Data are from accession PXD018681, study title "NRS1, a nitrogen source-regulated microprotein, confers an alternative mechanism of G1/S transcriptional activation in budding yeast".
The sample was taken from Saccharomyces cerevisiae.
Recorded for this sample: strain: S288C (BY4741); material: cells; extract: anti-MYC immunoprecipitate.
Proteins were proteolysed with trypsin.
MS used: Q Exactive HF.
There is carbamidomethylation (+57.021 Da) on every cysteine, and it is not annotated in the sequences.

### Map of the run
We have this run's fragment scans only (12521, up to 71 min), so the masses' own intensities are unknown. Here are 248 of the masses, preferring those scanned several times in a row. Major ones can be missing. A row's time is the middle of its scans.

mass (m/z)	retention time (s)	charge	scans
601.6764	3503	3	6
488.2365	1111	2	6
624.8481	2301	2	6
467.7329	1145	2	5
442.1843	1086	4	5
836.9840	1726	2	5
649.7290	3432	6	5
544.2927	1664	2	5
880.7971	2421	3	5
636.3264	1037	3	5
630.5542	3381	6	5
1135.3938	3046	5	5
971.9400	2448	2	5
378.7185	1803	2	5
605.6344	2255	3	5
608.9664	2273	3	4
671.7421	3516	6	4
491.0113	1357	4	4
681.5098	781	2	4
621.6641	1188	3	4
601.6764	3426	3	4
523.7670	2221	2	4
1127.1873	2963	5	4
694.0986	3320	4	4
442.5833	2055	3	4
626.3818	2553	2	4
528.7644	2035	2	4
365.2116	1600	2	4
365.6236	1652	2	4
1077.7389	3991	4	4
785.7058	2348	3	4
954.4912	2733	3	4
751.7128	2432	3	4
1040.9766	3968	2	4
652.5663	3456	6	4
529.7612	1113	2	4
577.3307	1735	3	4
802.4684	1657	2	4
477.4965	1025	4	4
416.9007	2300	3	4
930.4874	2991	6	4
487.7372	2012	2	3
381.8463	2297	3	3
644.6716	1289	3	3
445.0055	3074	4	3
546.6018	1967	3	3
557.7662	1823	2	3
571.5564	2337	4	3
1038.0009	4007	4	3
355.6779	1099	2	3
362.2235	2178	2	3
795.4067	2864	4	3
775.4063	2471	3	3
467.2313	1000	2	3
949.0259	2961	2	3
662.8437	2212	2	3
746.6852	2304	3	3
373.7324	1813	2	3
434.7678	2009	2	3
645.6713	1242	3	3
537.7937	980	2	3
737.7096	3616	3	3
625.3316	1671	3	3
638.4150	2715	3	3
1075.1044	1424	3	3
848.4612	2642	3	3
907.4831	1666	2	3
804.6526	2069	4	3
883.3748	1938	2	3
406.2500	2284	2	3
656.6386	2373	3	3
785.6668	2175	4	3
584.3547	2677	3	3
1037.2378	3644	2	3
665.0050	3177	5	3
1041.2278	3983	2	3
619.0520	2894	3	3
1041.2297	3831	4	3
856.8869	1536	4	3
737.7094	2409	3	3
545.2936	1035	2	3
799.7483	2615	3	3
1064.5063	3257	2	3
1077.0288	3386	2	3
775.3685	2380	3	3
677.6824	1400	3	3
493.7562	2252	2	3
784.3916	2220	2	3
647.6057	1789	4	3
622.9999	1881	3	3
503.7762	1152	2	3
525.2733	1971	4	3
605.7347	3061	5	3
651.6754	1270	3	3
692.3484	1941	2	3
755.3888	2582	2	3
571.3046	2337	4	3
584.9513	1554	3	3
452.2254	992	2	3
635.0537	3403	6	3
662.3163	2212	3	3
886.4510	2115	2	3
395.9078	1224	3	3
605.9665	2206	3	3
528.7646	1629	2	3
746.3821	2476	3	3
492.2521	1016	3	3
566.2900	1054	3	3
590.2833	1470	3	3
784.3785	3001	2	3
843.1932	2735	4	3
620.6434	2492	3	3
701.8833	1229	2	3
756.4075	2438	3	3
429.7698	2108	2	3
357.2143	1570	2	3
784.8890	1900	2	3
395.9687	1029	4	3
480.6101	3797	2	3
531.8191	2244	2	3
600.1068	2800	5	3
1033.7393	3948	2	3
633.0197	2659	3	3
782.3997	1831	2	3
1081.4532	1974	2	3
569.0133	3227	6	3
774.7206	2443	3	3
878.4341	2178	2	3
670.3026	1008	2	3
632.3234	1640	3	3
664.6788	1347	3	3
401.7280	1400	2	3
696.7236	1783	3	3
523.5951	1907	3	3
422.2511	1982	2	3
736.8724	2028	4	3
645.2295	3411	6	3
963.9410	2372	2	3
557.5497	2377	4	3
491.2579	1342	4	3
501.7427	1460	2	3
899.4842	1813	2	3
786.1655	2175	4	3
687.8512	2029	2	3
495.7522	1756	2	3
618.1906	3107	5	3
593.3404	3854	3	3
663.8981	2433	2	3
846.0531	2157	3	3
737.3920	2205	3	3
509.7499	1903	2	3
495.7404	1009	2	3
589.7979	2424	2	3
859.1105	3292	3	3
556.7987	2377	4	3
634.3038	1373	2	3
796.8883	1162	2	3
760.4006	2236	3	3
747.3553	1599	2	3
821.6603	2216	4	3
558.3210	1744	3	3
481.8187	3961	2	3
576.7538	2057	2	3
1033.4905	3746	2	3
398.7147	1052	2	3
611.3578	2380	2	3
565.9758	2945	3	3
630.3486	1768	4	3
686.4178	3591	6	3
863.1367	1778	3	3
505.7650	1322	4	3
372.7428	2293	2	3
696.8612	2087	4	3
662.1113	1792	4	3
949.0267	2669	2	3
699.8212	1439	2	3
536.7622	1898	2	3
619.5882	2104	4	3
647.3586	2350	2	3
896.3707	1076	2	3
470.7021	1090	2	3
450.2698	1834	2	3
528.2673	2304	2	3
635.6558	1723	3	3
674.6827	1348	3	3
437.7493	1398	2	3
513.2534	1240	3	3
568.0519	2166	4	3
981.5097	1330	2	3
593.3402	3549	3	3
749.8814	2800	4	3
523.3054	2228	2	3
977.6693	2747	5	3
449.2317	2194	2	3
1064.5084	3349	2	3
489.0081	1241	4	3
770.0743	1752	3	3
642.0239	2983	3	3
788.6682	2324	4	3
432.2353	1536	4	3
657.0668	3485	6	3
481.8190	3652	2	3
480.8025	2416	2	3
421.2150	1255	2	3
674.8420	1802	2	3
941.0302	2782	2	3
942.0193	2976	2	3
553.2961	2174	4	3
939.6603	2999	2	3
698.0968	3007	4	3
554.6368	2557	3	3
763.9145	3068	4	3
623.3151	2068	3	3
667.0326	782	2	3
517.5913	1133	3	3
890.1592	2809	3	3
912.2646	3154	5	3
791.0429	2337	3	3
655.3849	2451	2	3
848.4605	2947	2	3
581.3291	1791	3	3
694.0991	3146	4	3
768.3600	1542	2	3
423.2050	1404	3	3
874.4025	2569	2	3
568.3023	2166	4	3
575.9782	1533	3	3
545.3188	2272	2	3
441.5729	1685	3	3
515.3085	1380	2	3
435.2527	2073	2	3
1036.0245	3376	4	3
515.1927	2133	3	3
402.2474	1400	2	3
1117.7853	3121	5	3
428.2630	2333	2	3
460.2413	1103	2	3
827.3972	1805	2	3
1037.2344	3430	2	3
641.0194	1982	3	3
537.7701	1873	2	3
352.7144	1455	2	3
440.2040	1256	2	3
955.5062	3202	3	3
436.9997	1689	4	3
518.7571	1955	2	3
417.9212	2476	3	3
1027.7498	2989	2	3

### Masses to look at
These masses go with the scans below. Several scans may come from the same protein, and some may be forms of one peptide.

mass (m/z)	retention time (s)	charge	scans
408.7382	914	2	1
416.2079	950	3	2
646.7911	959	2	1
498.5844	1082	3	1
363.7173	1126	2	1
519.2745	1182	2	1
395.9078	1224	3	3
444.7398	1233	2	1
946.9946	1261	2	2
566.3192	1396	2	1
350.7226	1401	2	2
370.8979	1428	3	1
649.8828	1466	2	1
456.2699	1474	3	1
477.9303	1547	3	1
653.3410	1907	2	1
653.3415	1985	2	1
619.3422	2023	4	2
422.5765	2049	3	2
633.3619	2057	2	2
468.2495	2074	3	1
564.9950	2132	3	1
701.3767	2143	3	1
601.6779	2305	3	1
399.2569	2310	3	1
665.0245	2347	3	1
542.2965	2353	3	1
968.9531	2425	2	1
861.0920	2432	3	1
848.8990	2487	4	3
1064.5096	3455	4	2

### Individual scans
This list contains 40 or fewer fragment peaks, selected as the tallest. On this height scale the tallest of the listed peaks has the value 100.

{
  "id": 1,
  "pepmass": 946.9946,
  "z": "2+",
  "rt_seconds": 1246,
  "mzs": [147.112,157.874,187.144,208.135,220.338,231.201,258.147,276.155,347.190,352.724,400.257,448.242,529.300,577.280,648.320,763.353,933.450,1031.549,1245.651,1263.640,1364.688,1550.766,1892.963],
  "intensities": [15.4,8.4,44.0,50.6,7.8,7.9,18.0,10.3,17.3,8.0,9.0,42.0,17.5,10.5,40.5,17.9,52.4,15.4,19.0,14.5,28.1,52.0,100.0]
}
Proposed sequence: TLKGETTTKAVDAETAEK
Estimated confidence: high
From: Immunoglobulin G-binding protein G (spg, P06654, Streptococcus sp.), a common contaminant
Fragment annotation: 933.450 [y9]; 1550.766 [y15]; 187.144 [a2]; 448.242 [y4]; 648.320 [y6]; 1364.688 [y13]; 1245.651 [b12]; 258.147 [y2-H2O]; 763.353 [y7]; 529.300 [b5]; 347.190 [y3]; 147.112 [y1]; 1263.640 [y12]; 577.280 [y5]; 276.155 [y2]; 400.257 [b4]

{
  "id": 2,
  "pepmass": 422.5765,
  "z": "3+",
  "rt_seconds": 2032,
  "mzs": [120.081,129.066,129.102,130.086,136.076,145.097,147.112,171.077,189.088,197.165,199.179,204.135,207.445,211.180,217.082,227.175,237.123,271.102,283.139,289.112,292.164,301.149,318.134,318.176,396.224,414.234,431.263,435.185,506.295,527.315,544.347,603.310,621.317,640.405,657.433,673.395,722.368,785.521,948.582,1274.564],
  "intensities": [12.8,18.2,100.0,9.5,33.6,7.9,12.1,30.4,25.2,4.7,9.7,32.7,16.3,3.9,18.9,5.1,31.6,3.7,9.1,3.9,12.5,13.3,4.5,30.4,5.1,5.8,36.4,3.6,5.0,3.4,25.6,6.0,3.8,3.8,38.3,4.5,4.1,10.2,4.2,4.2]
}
Proposed sequence: TDTYKLILNGK
Estimated confidence: high
From: Immunoglobulin G-binding protein G (spg, P06654, Streptococcus sp.), a common contaminant
Fragment annotation: 129.102 [y1-H2O]; 657.433 [y6]; 431.263 [y4]; 136.076 [Y immonium]; 204.135 [y2]; 318.176 [y3]; 544.347 [y5]; 189.088 [a2]; 217.082 [b2]; 301.149 [y3-NH3]; 292.164 [internal YK]; 147.112 [y1]; 785.521 [y7]; 199.179 [internal LI-CO]; 130.086 [y1-NH3]; 414.234 [y4-NH3]; 227.175 [internal LI]; 506.295 [internal TYKL]; 318.134 [b3]; 948.582 [y8]; 722.368 [b6]; 640.405 [y6-NH3]; 527.315 [y5-NH3]

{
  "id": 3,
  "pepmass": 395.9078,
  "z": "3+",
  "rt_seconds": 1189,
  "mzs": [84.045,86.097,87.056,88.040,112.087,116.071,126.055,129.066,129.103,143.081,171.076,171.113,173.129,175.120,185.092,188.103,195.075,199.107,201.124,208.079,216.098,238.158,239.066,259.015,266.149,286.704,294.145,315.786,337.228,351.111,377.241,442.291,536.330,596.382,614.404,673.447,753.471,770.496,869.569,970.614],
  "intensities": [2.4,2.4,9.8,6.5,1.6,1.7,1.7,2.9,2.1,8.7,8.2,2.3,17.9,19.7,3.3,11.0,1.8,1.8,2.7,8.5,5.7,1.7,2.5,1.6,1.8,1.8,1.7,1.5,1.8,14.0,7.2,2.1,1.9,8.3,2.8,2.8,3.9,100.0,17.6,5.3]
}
Proposed sequence: NTTVPTIKRR
Estimated confidence: high
From: Ribosome-associated molecular chaperone SSB2 (SSB2, P40150) (or a close relative)
Fragment annotation: 770.496 [y6]; 175.120 [y1]; 173.129 [internal TV-CO]; 869.569 [y7]; 188.103 [a2]; 87.056 [a1]; 377.241 [y6-NH3²⁺]; 216.098 [b2]; 970.614 [y8]; 753.471 [y6-NH3]; 673.447 [y5]; 201.124 [internal TV]; 86.097 [L/I immonium]; 171.113 [internal PT-CO]; 442.291 [y3-NH3]; 536.330 [y9²⁺]; 337.228 [y5²⁺]; 286.704 [y4²⁺]; 199.107 [internal PT]; 112.087 [R-NH3 immonium]

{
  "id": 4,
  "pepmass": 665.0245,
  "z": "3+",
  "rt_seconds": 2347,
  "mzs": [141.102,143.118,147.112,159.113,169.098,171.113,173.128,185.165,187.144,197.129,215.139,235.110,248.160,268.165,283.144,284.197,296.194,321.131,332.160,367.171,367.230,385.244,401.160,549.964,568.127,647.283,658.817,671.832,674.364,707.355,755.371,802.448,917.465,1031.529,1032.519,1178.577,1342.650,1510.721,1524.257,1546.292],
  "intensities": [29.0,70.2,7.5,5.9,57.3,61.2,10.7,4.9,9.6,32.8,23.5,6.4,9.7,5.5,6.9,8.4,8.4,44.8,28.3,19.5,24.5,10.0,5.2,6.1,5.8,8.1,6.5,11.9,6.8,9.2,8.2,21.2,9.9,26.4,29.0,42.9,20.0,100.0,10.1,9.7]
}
Proposed sequence: AVITVPAYFNDAQRQATK
Estimated confidence: high
From: Ribosome-associated molecular chaperone SSB2 (SSB2, P40150) (or a close relative)
Fragment annotation: 143.118 [a2]; 171.113 [b2]; 1178.577 [y10]; 332.160 [internal PAY]; 1031.529 [y9]; 367.230 [b4-H2O]; 802.448 [y7]; 385.244 [b4]; 917.465 [y8]; 248.160 [y2]; 284.197 [b3]; 755.371 [y13²⁺]; 147.112 [y1]; 268.165 [internal VPA]

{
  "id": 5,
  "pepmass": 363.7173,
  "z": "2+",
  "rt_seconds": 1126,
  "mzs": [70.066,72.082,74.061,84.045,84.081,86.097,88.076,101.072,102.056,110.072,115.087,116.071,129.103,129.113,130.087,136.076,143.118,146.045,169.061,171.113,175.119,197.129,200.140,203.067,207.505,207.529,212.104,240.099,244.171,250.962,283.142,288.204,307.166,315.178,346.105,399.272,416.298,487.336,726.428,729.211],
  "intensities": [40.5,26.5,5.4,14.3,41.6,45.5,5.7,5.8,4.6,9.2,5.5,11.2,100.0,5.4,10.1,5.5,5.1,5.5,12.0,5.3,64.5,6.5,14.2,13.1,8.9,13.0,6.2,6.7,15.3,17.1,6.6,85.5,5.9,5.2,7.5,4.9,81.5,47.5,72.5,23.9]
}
Proposed sequence: [Gln->pyro-Glu]-QGAAKLR
Estimated confidence: high
From: Large ribosomal subunit protein uL2B (RPL2B, P0CX46)
Fragment annotation: 288.204 [y2]; 416.298 [y3]; 726.428 [prec]; 175.119 [y1]; 487.336 [y4]; 86.097 [L/I immonium]; 84.081 [K-NH3 immonium]; 244.171 [y4²⁺]; 84.045 [a1]; 200.140 [internal AK]; 169.061 [b2]; 240.099 [b3]; 212.104 [a3]; 101.072 [Q immonium]; 129.113 [R immonium]; 399.272 [y3-NH3]

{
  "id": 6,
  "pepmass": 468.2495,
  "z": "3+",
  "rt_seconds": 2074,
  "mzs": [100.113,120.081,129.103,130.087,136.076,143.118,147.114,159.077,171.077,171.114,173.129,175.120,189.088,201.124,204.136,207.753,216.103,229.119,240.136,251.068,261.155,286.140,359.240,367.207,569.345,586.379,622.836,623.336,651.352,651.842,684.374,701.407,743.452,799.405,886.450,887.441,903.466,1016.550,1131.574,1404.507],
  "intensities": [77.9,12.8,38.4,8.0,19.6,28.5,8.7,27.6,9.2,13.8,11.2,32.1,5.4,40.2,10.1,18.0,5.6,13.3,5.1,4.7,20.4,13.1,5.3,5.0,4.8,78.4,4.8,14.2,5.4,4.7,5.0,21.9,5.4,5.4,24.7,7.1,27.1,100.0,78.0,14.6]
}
Proposed sequence: TGLDISDDARALR
Estimated confidence: high
From: Ribosome-associated molecular chaperone SSB2 (SSB2, P40150) (or a close relative)
Fragment annotation: 1016.550 [y9]; 586.379 [y5]; 1131.574 [y10]; 201.124 [internal IS]; 175.120 [y1]; 143.118 [internal GL-CO]; 159.077 [b2]; 903.466 [y8]; 886.450 [y8-NH3]; 701.407 [y6]; 171.114 [internal GL]; 229.119 [internal LD]; 286.140 [internal GLD]; 173.129 [internal IS-CO]; 799.405 [y7-NH3]; 651.352 [y12²⁺]; 359.240 [y3]; 684.374 [y6-NH3]; 622.836 [y11²⁺]; 569.345 [y5-NH3]

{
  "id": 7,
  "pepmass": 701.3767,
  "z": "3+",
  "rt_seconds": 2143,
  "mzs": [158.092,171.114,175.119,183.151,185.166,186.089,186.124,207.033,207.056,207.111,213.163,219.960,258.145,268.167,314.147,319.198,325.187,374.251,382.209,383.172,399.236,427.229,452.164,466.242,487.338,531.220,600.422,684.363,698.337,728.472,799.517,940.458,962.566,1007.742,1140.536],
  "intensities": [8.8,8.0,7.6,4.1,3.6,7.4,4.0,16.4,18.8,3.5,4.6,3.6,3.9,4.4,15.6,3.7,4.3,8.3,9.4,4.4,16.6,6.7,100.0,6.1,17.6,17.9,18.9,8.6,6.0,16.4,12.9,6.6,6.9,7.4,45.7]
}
Proposed sequence: NAQAQREAAAEYAQLLAKR
Estimated confidence: high
From: Small ribosomal subunit protein eS6A (RPS6A, P0CX37)
Fragment annotation: 1140.536 [b11]; 600.422 [y5]; 487.338 [y4]; 728.472 [y6]; 314.147 [b3]; 799.517 [y7]; 158.092 [a2]; 374.251 [y3]; 175.119 [y1]; 186.089 [b2]; 962.566 [y8]; 940.458 [b9]

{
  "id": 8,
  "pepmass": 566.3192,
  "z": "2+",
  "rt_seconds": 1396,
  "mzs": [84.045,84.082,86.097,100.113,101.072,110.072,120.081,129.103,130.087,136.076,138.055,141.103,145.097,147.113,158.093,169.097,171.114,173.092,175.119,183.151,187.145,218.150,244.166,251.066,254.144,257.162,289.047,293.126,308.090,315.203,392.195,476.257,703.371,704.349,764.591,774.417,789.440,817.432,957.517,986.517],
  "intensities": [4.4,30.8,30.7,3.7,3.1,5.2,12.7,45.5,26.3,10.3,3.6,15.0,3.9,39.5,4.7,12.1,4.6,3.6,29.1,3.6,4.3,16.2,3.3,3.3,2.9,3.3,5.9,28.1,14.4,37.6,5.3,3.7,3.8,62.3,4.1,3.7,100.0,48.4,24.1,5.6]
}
Proposed sequence: ATFRNNLPAK
Estimated confidence: high
From: Large ribosomal subunit protein eL33A (RPL33A, P05744) (or a close relative)
Fragment annotation: 789.440 [a7]; 704.349 [b6]; 817.432 [b7]; 129.103 [y1-H2O]; 147.113 [y1]; 315.203 [y3]; 84.082 [K-NH3 immonium]; 86.097 [L/I immonium]; 130.087 [y1-NH3]; 218.150 [y2]; 141.103 [internal PA-CO]; 120.081 [F immonium]; 169.097 [internal PA]; 145.097 [a2]; 476.257 [b4]; 173.092 [b2]

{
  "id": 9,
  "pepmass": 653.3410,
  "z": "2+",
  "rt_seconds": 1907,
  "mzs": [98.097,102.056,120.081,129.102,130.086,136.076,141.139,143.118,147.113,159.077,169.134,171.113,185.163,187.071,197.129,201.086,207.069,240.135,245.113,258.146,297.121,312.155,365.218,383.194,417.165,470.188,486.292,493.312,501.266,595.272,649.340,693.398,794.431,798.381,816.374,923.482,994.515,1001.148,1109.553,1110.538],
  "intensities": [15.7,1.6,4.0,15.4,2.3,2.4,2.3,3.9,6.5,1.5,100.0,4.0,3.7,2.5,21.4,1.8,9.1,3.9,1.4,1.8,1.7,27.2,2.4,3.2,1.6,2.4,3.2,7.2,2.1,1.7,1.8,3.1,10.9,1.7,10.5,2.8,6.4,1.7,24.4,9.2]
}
Proposed sequence: [Delta:H(2)C(2)]-AVDAETAEKAFK
Estimated confidence: medium
From: Immunoglobulin G-binding protein G (spg, P06654, Streptococcus sp.), a common contaminant, if the peptide is right
Fragment annotation: 169.134 [a2]; 312.155 [b3]; 1109.553 [y10]; 197.129 [b2]; 129.102 [y1-H2O]; 794.431 [y7]; 493.312 [y4]; 147.113 [y1]; 994.515 [y9]; 120.081 [F immonium]; 240.135 [internal EK-H2O]; 383.194 [b4]; 693.398 [y6]; 923.482 [y8]; 187.071 [internal DA]; 365.218 [y3]; 130.086 [y1-NH3]; 201.086 [internal AE]; 258.146 [internal EK]; 595.272 [b6-H2O]; 417.165 [internal DAET]; 102.056 [E immonium]; 159.077 [internal DA-CO]

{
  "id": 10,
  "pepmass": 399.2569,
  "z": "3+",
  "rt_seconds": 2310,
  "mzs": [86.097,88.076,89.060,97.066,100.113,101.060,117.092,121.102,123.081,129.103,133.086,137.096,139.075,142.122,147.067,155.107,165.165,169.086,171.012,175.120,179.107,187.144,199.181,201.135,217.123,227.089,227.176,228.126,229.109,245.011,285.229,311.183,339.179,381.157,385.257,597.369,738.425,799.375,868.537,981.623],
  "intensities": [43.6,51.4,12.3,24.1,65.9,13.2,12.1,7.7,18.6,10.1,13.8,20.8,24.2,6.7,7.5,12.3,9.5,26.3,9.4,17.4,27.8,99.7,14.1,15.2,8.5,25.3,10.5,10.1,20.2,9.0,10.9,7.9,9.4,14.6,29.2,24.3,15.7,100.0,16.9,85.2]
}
Proposed sequence: TIILVRDLPR
Estimated confidence: fairly high
From: Acetyl-coenzyme A synthetase 2 (ACS2, P52910)
Fragment annotation: 187.144 [a2]; 981.623 [y8]; 86.097 [L/I immonium]; 385.257 [y3]; 175.120 [y1]; 868.537 [y7]; 738.425 [y6-NH3]

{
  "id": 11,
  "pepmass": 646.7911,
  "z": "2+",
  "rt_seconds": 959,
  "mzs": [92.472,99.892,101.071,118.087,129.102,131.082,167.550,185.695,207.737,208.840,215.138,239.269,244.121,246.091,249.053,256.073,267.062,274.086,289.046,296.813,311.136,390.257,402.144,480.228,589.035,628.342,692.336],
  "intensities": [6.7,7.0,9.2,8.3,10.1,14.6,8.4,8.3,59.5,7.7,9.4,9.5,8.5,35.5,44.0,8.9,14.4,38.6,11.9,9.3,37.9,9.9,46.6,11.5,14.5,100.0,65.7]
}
Proposed sequence: not identified

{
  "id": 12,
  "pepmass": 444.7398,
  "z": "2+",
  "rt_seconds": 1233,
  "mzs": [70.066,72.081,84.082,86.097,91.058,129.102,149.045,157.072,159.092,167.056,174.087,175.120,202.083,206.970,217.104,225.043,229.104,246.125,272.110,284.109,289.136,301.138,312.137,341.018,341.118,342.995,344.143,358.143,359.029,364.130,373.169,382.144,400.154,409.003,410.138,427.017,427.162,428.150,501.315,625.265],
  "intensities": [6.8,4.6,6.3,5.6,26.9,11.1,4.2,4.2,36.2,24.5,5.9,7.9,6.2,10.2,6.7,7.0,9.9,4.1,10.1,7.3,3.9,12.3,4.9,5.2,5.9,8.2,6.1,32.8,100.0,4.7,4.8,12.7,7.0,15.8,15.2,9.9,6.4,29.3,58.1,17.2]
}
Proposed sequence: NSWPKTR
Estimated confidence: fairly high
From: Large ribosomal subunit protein uL2B (RPL2B, P0CX46)
Fragment annotation: 501.315 [y4]; 159.092 [W immonium]; 175.120 [y1]; 70.066 [P immonium]; 84.082 [K-NH3 immonium]; 202.083 [b2]; 174.087 [a2]

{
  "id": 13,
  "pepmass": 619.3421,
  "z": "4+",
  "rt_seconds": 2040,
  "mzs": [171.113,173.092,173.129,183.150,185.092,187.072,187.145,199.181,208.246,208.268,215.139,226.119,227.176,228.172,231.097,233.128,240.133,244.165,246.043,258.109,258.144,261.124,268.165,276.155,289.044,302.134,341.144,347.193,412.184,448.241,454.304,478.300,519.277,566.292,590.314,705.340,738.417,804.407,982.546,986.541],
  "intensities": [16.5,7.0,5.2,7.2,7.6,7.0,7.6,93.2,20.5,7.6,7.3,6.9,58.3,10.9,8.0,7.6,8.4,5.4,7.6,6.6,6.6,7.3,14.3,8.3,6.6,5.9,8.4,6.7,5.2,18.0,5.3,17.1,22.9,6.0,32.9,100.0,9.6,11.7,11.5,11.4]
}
Proposed sequence: LILNGKTLKGETTTEAVDAATAEK
Estimated confidence: fairly high
From: Immunoglobulin G-binding protein G (spg, P06654, Streptococcus sp.), a common contaminant
Fragment annotation: 705.340 [y7]; 199.181 [a2]; 227.176 [b2]; 590.314 [y6]; 519.277 [y5]; 448.241 [y4]; 171.113 [internal AV]; 804.407 [y8]; 276.155 [y2]; 231.097 [internal ET]; 187.145 [internal TL-CO]; 215.139 [internal TL]; 187.072 [internal GE]; 173.092 [internal AT]; 347.193 [y3]; 258.109 [internal DAA]; 258.144 [y2-H2O]; 302.134 [internal TEA]; 454.304 [b4]

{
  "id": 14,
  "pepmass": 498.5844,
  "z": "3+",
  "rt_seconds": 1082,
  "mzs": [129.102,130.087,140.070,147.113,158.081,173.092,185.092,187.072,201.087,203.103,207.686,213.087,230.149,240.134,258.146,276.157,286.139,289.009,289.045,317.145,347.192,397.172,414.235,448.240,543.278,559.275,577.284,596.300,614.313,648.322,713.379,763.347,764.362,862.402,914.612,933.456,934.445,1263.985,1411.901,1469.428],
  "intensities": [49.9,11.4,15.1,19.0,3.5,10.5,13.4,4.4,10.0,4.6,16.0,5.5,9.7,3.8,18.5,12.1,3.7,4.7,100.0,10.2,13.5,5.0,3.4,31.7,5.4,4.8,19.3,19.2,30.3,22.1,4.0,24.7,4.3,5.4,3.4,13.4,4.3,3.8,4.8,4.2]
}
Relative to scan 1, the neutral mass is about 399.24 Da lighter. The peaks in common include scan 1's y1, y2, y3, y4, y5, y6, y7 and y9.
Proposed sequence: ETTTKAVDAETAEK
Estimated confidence: high
From: Immunoglobulin G-binding protein G (spg, P06654, Streptococcus sp.), a common contaminant
Fragment annotation: 129.102 [y1-H2O]; 448.240 [y4]; 614.313 [b6-H2O]; 763.347 [y7]; 648.322 [y6]; 577.284 [y5]; 147.113 [y1]; 258.146 [y2-H2O]; 347.192 [y3]; 933.456 [y9]; 276.157 [y2]; 130.087 [y1-NH3]; 173.092 [internal TA]; 201.087 [internal AE]; 230.149 [internal TK]; 213.087 [b2-H2O]; 543.278 [b5-H2O]; 559.275 [y5-H2O]; 203.103 [a2]; 187.072 [internal DA]; 713.379 [b7-H2O]; 286.139 [internal AVD]; 414.235 [internal KAVD]

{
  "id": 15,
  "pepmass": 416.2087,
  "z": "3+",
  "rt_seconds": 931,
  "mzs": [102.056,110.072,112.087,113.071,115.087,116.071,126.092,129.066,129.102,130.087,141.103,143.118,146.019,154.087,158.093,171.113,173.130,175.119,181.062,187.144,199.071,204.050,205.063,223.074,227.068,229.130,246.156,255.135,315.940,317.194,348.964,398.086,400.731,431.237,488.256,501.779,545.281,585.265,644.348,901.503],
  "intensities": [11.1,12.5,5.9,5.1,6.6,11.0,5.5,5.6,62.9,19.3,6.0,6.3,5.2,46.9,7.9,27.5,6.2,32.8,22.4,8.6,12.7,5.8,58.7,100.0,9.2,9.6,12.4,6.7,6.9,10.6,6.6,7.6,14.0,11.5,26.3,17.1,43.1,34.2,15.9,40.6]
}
Proposed sequence: EDTTRVGGGGAAR
Estimated confidence: high
From: Small ribosomal subunit protein uS7 (RPS5, P26783)
Fragment annotation: 545.281 [y7]; 901.503 [y10]; 585.265 [b5-H2O]; 175.119 [y1]; 488.256 [y6]; 501.779 [y11²⁺]; 644.348 [y8]; 400.731 [y9²⁺]; 246.156 [y2]; 431.237 [y5]; 102.056 [a1]; 317.194 [y3]; 229.130 [y2-NH3]; 227.068 [b2-H2O]; 158.093 [y1-NH3]; 112.087 [R-NH3 immonium]

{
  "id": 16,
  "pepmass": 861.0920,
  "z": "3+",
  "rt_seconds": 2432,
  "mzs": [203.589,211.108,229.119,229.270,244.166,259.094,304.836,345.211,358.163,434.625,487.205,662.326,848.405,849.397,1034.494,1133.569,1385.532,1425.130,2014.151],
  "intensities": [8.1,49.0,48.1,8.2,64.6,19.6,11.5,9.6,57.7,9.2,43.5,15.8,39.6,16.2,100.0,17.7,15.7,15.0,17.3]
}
Proposed sequence: [Acetyl]-SVEEVSKKFEENVSVDDTTATPK
Estimated confidence: fairly high
From: Eukaryotic translation initiation factor 4E (CDC33, P07260)
Fragment annotation: 1034.494 [y10]; 244.166 [y2]; 358.163 [b3]; 211.108 [b2-H2O]; 229.119 [b2]; 487.205 [b4]; 848.405 [y8]; 259.094 [internal EE]; 1133.569 [y11]; 345.211 [y3]

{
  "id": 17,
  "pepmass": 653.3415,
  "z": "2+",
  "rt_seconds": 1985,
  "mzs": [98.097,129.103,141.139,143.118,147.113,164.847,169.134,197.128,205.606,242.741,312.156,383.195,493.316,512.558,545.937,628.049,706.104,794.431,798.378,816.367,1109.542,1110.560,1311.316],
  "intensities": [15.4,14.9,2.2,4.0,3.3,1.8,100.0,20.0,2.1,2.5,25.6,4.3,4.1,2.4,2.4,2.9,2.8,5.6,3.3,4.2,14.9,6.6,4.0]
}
Proposed sequence: [Delta:H(2)C(2)]-AVDAETAEKAFK
Estimated confidence: medium
From: Immunoglobulin G-binding protein G (spg, P06654, Streptococcus sp.), a common contaminant, if the peptide is right
Fragment annotation: 169.134 [a2]; 312.156 [b3]; 197.128 [b2]; 129.103 [y1-H2O]; 1109.542 [y10]; 794.431 [y7]; 383.195 [b4]; 493.316 [y4]; 147.113 [y1]

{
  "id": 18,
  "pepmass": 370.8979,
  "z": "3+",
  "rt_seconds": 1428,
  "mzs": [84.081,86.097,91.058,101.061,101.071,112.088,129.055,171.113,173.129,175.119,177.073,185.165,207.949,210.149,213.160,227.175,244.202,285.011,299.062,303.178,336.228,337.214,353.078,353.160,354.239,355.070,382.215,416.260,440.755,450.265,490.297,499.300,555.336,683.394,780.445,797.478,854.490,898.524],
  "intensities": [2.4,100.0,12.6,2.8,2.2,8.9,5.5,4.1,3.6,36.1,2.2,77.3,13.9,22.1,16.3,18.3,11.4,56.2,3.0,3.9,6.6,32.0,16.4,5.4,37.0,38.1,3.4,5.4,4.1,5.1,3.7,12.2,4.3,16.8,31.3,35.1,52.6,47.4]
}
Proposed sequence: LVTPQRLQR
Estimated confidence: high
From: Small ribosomal subunit protein eS6A (RPS6A, P0CX37)
Fragment annotation: 86.097 [L/I immonium]; 185.165 [a2]; 898.524 [y7]; 175.119 [y1]; 797.478 [y6]; 780.445 [y6-NH3]; 683.394 [y5-NH3]; 213.160 [b2]; 499.300 [y8²⁺]; 112.088 [R-NH3 immonium]; 416.260 [y3]; 555.336 [y4-NH3]; 440.755 [y7-H2O²⁺]; 303.178 [y2]; 490.297 [y8-H2O²⁺]; 101.071 [Q immonium]

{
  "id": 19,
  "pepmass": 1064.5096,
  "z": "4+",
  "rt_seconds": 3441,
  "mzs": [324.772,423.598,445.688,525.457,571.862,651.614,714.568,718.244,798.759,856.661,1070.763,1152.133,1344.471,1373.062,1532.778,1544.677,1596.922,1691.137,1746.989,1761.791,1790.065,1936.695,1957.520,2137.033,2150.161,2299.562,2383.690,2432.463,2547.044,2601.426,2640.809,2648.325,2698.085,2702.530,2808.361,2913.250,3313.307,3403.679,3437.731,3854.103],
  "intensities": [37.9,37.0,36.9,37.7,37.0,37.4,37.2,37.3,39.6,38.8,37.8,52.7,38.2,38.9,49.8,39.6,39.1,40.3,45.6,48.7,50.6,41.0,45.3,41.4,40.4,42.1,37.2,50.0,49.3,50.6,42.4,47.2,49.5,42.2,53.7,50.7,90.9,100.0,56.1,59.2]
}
Proposed sequence: none found

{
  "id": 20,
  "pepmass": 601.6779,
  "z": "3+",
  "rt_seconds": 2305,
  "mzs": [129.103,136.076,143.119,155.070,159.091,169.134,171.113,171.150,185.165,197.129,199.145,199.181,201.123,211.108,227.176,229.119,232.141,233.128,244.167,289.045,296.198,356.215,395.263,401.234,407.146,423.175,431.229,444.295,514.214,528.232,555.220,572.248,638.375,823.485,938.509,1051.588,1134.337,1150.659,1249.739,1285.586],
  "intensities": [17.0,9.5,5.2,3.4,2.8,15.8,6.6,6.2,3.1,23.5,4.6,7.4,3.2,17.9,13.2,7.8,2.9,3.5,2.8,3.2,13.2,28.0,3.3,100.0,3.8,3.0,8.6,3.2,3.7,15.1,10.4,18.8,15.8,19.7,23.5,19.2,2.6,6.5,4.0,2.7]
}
Proposed sequence: [Acetyl]-SVEPVVVIDGKGHLVGR
Estimated confidence: high
From: Large ribosomal subunit protein uL13A (RPL16A, P26784)
Fragment annotation: 938.509 [y9]; 823.485 [y8]; 1051.588 [y10]; 211.108 [b2-H2O]; 638.375 [y6]; 296.198 [internal PVV]; 229.119 [b2]; 1150.659 [y11]; 1249.739 [y12]; 395.263 [internal PVVV]; 444.295 [y4]; 201.123 [a2]; 232.141 [y2]

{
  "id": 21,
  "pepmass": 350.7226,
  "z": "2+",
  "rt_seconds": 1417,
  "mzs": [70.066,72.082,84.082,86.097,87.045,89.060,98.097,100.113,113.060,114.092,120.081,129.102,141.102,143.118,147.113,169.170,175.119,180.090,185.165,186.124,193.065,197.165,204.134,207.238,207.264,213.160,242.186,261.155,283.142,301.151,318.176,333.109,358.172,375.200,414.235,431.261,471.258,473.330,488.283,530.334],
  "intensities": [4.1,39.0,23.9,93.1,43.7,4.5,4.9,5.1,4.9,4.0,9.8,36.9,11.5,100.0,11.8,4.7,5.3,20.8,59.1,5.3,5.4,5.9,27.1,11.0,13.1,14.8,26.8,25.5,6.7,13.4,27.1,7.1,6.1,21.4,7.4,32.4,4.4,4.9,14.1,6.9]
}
Proposed sequence: VIGVQGK
Estimated confidence: fairly high
From: Transcription factor TOG1 (TOG1, P39961)
Fragment annotation: 86.097 [L/I immonium]; 185.165 [a2]; 72.082 [V immonium]; 129.102 [y1-H2O]; 431.261 [y4]; 204.134 [y2]; 242.186 [a3]; 84.082 [K-NH3 immonium]; 213.160 [b2]; 488.283 [y5]; 147.113 [y1]; 414.235 [y4-NH3]; 186.124 [y2-H2O]; 471.258 [y5-NH3]

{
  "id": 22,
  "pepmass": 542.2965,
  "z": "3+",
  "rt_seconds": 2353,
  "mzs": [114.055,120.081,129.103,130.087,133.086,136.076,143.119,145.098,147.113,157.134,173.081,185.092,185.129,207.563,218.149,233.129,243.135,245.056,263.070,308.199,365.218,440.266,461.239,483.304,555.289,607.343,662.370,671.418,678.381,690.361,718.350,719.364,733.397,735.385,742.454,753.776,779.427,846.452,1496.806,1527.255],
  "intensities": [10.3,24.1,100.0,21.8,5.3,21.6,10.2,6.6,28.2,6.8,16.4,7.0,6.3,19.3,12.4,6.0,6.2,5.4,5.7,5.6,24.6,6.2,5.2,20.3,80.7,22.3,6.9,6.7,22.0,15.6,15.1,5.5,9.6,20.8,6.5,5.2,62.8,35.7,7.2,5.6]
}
Proposed sequence: [Acetyl]-AAVRDYKTALEFAK
Estimated confidence: high
From: Inosine-5'-monophosphate dehydrogenase 3 (IMD3, P50095)
Fragment annotation: 129.103 [y1-H2O]; 555.289 [b5]; 779.427 [y7]; 846.452 [b7]; 147.113 [y1]; 365.218 [y3]; 120.081 [F immonium]; 607.343 [y5]; 678.381 [y6]; 130.087 [y1-NH3]; 136.076 [Y immonium]; 690.361 [a6]; 718.350 [b6]; 218.149 [y2]; 114.055 [b1]; 185.092 [b2]; 157.134 [internal AL-CO]; 185.129 [internal AL]; 243.135 [internal LE]; 440.266 [b4]; 461.239 [internal ALEF]

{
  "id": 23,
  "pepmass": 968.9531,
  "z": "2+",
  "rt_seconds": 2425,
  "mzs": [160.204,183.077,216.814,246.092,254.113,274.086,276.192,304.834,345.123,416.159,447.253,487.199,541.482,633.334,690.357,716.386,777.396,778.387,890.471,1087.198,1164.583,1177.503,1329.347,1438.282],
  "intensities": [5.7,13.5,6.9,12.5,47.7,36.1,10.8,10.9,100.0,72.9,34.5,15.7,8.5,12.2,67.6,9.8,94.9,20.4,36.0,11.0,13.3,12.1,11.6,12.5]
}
Proposed sequence: none found

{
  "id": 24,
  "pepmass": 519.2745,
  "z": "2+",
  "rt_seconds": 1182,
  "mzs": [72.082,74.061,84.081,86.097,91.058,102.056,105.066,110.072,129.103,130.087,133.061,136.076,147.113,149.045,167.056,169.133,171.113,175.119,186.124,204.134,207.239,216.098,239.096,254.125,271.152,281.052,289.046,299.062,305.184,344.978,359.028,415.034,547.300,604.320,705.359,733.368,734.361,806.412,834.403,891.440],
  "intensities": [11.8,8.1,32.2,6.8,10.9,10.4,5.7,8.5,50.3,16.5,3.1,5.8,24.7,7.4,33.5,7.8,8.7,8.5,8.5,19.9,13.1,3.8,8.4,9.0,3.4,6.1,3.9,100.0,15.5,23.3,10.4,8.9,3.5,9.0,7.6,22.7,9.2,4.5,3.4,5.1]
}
Proposed sequence: NRYLGETGK
Estimated confidence: high
From: Heat shock protein homolog SSE1 (SSE1, P32589)
Fragment annotation: 129.103 [y1-H2O]; 84.081 [K-NH3 immonium]; 147.113 [y1]; 733.368 [b6]; 204.134 [y2]; 130.087 [y1-NH3]; 305.184 [y3]; 102.056 [E immonium]; 604.320 [b5]; 254.125 [b2-NH3]; 186.124 [y2-H2O]; 74.061 [T immonium]; 86.097 [L/I immonium]; 136.076 [Y immonium]; 891.440 [b8]; 806.412 [a7]; 547.300 [b4]; 271.152 [b2]; 834.403 [b7]

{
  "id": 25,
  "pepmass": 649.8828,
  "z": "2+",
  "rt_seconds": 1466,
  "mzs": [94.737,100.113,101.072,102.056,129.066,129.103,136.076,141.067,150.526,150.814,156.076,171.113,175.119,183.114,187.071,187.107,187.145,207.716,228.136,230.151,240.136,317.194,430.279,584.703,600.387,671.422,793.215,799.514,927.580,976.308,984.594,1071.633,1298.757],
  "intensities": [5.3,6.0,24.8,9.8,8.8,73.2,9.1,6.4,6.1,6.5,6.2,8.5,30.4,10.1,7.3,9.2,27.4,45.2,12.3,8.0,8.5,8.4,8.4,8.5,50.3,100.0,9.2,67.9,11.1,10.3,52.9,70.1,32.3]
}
Proposed sequence: GAVSGQKAGLIAAR
Estimated confidence: high
From: Large ribosomal subunit protein uL2B (RPL2B, P0CX46)
Fragment annotation: 671.422 [y7]; 1071.633 [y11]; 799.514 [y8]; 984.594 [y10]; 600.387 [y6]; 1298.757 [prec]; 175.119 [y1]; 101.072 [a2]; 228.136 [b3]; 927.580 [y9]; 187.107 [internal VS]; 129.066 [b2]; 171.113 [internal AV]; 430.279 [y4]; 317.194 [y3]

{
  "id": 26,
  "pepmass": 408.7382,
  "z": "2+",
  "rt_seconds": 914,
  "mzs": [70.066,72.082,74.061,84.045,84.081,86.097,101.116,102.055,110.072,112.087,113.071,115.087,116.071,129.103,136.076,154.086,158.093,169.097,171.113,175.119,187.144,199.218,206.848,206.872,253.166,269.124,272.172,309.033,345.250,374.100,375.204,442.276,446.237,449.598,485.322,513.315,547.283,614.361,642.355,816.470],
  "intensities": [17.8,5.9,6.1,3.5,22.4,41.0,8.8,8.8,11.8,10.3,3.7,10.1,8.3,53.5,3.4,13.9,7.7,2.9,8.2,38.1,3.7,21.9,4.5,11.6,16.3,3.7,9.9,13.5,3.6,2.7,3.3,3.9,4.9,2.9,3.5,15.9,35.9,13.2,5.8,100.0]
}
Proposed sequence: LRTAAER
Estimated confidence: high
From: Ribosome-associated molecular chaperone SSB2 (SSB2, P40150) (or a close relative)
Fragment annotation: 816.470 [prec]; 86.097 [L/I immonium]; 175.119 [y1]; 547.283 [y5]; 253.166 [b2-NH3]; 513.315 [b5]; 614.361 [a6]; 112.087 [R-NH3 immonium]; 102.055 [E immonium]; 158.093 [y1-NH3]; 74.061 [T immonium]; 642.355 [b6]; 446.237 [y4]; 442.276 [b4]; 84.045 [E-H2O immonium]; 485.322 [a5]; 375.204 [y3]

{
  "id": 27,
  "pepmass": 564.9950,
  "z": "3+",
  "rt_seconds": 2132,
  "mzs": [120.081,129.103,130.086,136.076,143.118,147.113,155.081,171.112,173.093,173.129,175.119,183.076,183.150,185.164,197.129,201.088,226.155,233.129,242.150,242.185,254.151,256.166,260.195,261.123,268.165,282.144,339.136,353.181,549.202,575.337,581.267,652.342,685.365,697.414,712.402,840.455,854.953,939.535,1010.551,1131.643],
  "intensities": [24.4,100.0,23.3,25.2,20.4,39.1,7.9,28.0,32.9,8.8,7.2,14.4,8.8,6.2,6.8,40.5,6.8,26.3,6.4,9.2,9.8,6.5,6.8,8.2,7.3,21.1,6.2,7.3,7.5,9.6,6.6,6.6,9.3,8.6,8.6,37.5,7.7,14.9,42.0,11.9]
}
Proposed sequence: EAVAALKAVGAHSDLLK
Estimated confidence: high
From: Large ribosomal subunit protein uL4A (RPL4A, P10664) (or a close relative)
Fragment annotation: 129.103 [y1-H2O]; 1010.551 [y10]; 201.088 [b2]; 147.113 [y1]; 840.455 [y8]; 173.093 [a2]; 171.112 [internal AV]; 130.086 [y1-NH3]; 282.144 [b3-H2O]; 143.118 [internal AV-CO]; 939.535 [y9]; 183.076 [b2-H2O]; 575.337 [y5]; 242.185 [y2-H2O]; 712.402 [y6]; 697.414 [y14²⁺]; 353.181 [b4-H2O]; 260.195 [y2]; 652.342 [b14-NH3²⁺]; 256.166 [internal AAL]; 242.150 [internal AVA]

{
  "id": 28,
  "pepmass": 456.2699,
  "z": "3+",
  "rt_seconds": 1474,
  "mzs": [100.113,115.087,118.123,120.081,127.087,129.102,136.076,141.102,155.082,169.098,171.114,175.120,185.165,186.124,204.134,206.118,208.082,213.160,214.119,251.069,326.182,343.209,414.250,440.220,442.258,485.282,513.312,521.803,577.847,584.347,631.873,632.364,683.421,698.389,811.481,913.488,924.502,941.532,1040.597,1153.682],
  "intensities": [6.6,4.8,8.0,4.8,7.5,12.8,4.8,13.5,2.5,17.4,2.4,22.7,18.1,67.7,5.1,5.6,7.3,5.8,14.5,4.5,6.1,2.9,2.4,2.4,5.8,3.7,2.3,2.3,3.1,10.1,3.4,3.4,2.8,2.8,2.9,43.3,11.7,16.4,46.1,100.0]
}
Proposed sequence: NVIVSNRVAAPAR
Estimated confidence: high
From: Large ribosomal subunit protein uL10 (RPP0, P05317)
Fragment annotation: 1153.682 [y11]; 186.124 [a2]; 1040.597 [y10]; 175.120 [y1]; 185.165 [internal VI-CO]; 169.098 [internal AP]; 941.532 [y9]; 214.119 [b2]; 141.102 [internal AP-CO]; 924.502 [y9-NH3]; 584.347 [y6]; 326.182 [y3-NH3]; 213.160 [internal VI]; 485.282 [y5]; 343.209 [y3]; 171.114 [internal VA]; 414.250 [y4]; 513.312 [b5]

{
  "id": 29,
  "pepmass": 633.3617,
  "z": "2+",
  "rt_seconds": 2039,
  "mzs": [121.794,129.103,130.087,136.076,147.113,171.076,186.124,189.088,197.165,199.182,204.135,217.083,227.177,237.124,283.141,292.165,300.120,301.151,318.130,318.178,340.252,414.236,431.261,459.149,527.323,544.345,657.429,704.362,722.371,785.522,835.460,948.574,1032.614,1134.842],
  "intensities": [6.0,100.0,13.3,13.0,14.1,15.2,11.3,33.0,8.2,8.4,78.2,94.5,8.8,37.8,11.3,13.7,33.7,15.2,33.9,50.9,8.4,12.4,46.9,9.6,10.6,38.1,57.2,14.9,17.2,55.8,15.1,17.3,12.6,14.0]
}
Same neutral mass as scan 2, at another charge and at about the same time. The peaks in common include scan 2's y1, y2, y3, y4, y5, y6, y7 and y8.
Proposed sequence: TDTYKLILNGK
Estimated confidence: high
From: Immunoglobulin G-binding protein G (spg, P06654, Streptococcus sp.), a common contaminant
Fragment annotation: 129.103 [y1-H2O]; 217.083 [b2]; 204.135 [y2]; 657.429 [y6]; 785.522 [y7]; 318.178 [y3]; 431.261 [y4]; 544.345 [y5]; 318.130 [b3]; 300.120 [b3-H2O]; 189.088 [a2]; 948.574 [y8]; 722.371 [b6]; 301.151 [y3-NH3]; 835.460 [b7]; 704.362 [b6-H2O]; 147.113 [y1]; 292.165 [internal YK]; 130.087 [y1-NH3]; 136.076 [Y immonium]; 1032.614 [y9-NH3]; 414.236 [y4-NH3]; 186.124 [y2-H2O]; 527.323 [y5-NH3]; 227.177 [internal LI]; 199.182 [internal LI-CO]

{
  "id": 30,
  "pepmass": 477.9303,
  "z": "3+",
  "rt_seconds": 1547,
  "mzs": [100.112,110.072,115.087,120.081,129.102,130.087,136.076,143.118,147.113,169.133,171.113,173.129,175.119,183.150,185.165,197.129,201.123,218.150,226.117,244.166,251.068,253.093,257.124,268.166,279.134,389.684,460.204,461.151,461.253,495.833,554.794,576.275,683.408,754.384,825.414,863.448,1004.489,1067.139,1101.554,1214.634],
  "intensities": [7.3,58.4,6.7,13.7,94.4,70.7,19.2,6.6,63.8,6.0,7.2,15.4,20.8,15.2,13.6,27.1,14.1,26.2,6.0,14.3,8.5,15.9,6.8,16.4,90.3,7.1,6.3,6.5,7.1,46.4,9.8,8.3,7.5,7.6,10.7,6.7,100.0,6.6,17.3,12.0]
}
Proposed sequence: [Gln->pyro-Glu]-QIVHDSGRGAPLAK
Estimated confidence: high
From: Large ribosomal subunit protein uL2B (RPL2B, P0CX46)
Fragment annotation: 1004.489 [b10]; 129.102 [y1-H2O]; 130.087 [y1-NH3]; 147.113 [y1]; 110.072 [H immonium]; 197.129 [a2]; 218.150 [y2]; 1101.554 [b11]; 253.093 [internal HD]; 201.123 [y2-NH3]; 1214.634 [b12]; 554.794 [y11²⁺]; 576.275 [b5]; 461.253 [b4]; 226.117 [internal GAP]

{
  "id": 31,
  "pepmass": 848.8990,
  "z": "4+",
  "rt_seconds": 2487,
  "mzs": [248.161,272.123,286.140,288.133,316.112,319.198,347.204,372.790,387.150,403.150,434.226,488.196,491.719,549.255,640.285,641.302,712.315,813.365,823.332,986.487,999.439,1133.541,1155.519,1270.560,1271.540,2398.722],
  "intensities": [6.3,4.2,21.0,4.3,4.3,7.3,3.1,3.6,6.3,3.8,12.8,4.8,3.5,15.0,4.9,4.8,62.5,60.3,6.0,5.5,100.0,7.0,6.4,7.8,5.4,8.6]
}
Proposed sequence: AVDAETAEKAFKQYANDNGVDGVWTYDDATK
Estimated confidence: fairly high
From: Immunoglobulin G-binding protein G (spg, P06654, Streptococcus sp.), a common contaminant
Fragment annotation: 999.439 [y8]; 712.315 [y6]; 813.365 [y7]; 286.140 [b3]; 549.255 [y5]; 434.226 [y4]; 1270.560 [y11]; 319.198 [y3]; 1133.541 [b11]; 248.161 [y2]; 986.487 [b10]; 316.112 [internal DAE]; 288.133 [internal WT]; 272.123 [internal GVD]; 403.150 [internal DDAT]; 491.719 [y8-NH3²⁺]

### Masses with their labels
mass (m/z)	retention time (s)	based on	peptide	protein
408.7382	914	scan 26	LRTAAER	SSB2 (or a close relative)
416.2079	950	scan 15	EDTTRVGGGGAAR	RPS5
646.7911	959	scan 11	unknown	-
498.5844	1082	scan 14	ETTTKAVDAETAEK	spg of Streptococcus sp., a contaminant
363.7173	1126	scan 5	[Gln->pyro-Glu]-QGAAKLR	RPL2B
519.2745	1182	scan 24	NRYLGETGK	SSE1
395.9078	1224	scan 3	NTTVPTIKRR	SSB2 (or a close relative)
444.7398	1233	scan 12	NSWPKTR	RPL2B
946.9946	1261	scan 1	TLKGETTTKAVDAETAEK	spg of Streptococcus sp., a contaminant
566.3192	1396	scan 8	ATFRNNLPAK	RPL33A (or a close relative)
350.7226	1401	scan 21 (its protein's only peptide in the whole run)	VIGVQGK	TOG1 (rests on one peptide)
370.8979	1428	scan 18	LVTPQRLQR	RPS6A
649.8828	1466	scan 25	GAVSGQKAGLIAAR	RPL2B
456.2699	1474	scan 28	NVIVSNRVAAPAR	RPP0
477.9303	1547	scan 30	[Gln->pyro-Glu]-QIVHDSGRGAPLAK	RPL2B
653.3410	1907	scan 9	[Delta:H(2)C(2)]-AVDAETAEKAFK (uncertain)	spg of Streptococcus sp., a contaminant, if the peptide is right
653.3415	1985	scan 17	[Delta:H(2)C(2)]-AVDAETAEKAFK (uncertain)	spg of Streptococcus sp., a contaminant, if the peptide is right
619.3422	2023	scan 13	LILNGKTLKGETTTEAVDAATAEK	spg of Streptococcus sp., a contaminant
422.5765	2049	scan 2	TDTYKLILNGK	spg of Streptococcus sp., a contaminant
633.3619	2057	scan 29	TDTYKLILNGK	spg of Streptococcus sp., a contaminant
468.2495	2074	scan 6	TGLDISDDARALR	SSB2 (or a close relative)
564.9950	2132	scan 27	EAVAALKAVGAHSDLLK	RPL4A (or a close relative)
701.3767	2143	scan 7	NAQAQREAAAEYAQLLAKR	RPS6A
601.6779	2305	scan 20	[Acetyl]-SVEPVVVIDGKGHLVGR	RPL16A
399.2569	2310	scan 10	TIILVRDLPR	ACS2
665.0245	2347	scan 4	AVITVPAYFNDAQRQATK	SSB2 (or a close relative)
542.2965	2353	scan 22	[Acetyl]-AAVRDYKTALEFAK	IMD3
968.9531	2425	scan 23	unknown	-
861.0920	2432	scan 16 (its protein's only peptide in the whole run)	[Acetyl]-SVEEVSKKFEENVSVDDTTATPK	CDC33 (rests on one peptide)
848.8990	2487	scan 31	AVDAETAEKAFKQYANDNGVDGVWTYDDATK	spg of Streptococcus sp., a contaminant
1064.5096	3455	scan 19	unknown	-

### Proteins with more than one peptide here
- Scans 1, 2, 13, 14, 29 and 31: 5 peptides of Immunoglobulin G-binding protein G (spg, P06654, Streptococcus sp.), a common contaminant. These scans cover residues 226-254 and 307-346 of its 448 residues. Scans 9 and 17 may belong here too.
- Scans 3, 4, 6 and 26: 4 peptides of Ribosome-associated molecular chaperone SSB2 (SSB2, P40150). These scans cover residues 144-161, 252-264, 266-272 and 421-430 of its 613 residues. Each could also come from a close relative.
- Scans 5, 12, 25 and 30: 4 peptides of Large ribosomal subunit protein uL2B (RPL2B, P0CX46). These scans cover residues 24-30, 47-60, 194-200 and 228-241 of its 254 residues.
- Scans 7 and 18: 2 peptides of Small ribosomal subunit protein eS6A (RPS6A, P0CX37). These scans cover residues 178-186 and 197-215 of its 236 residues.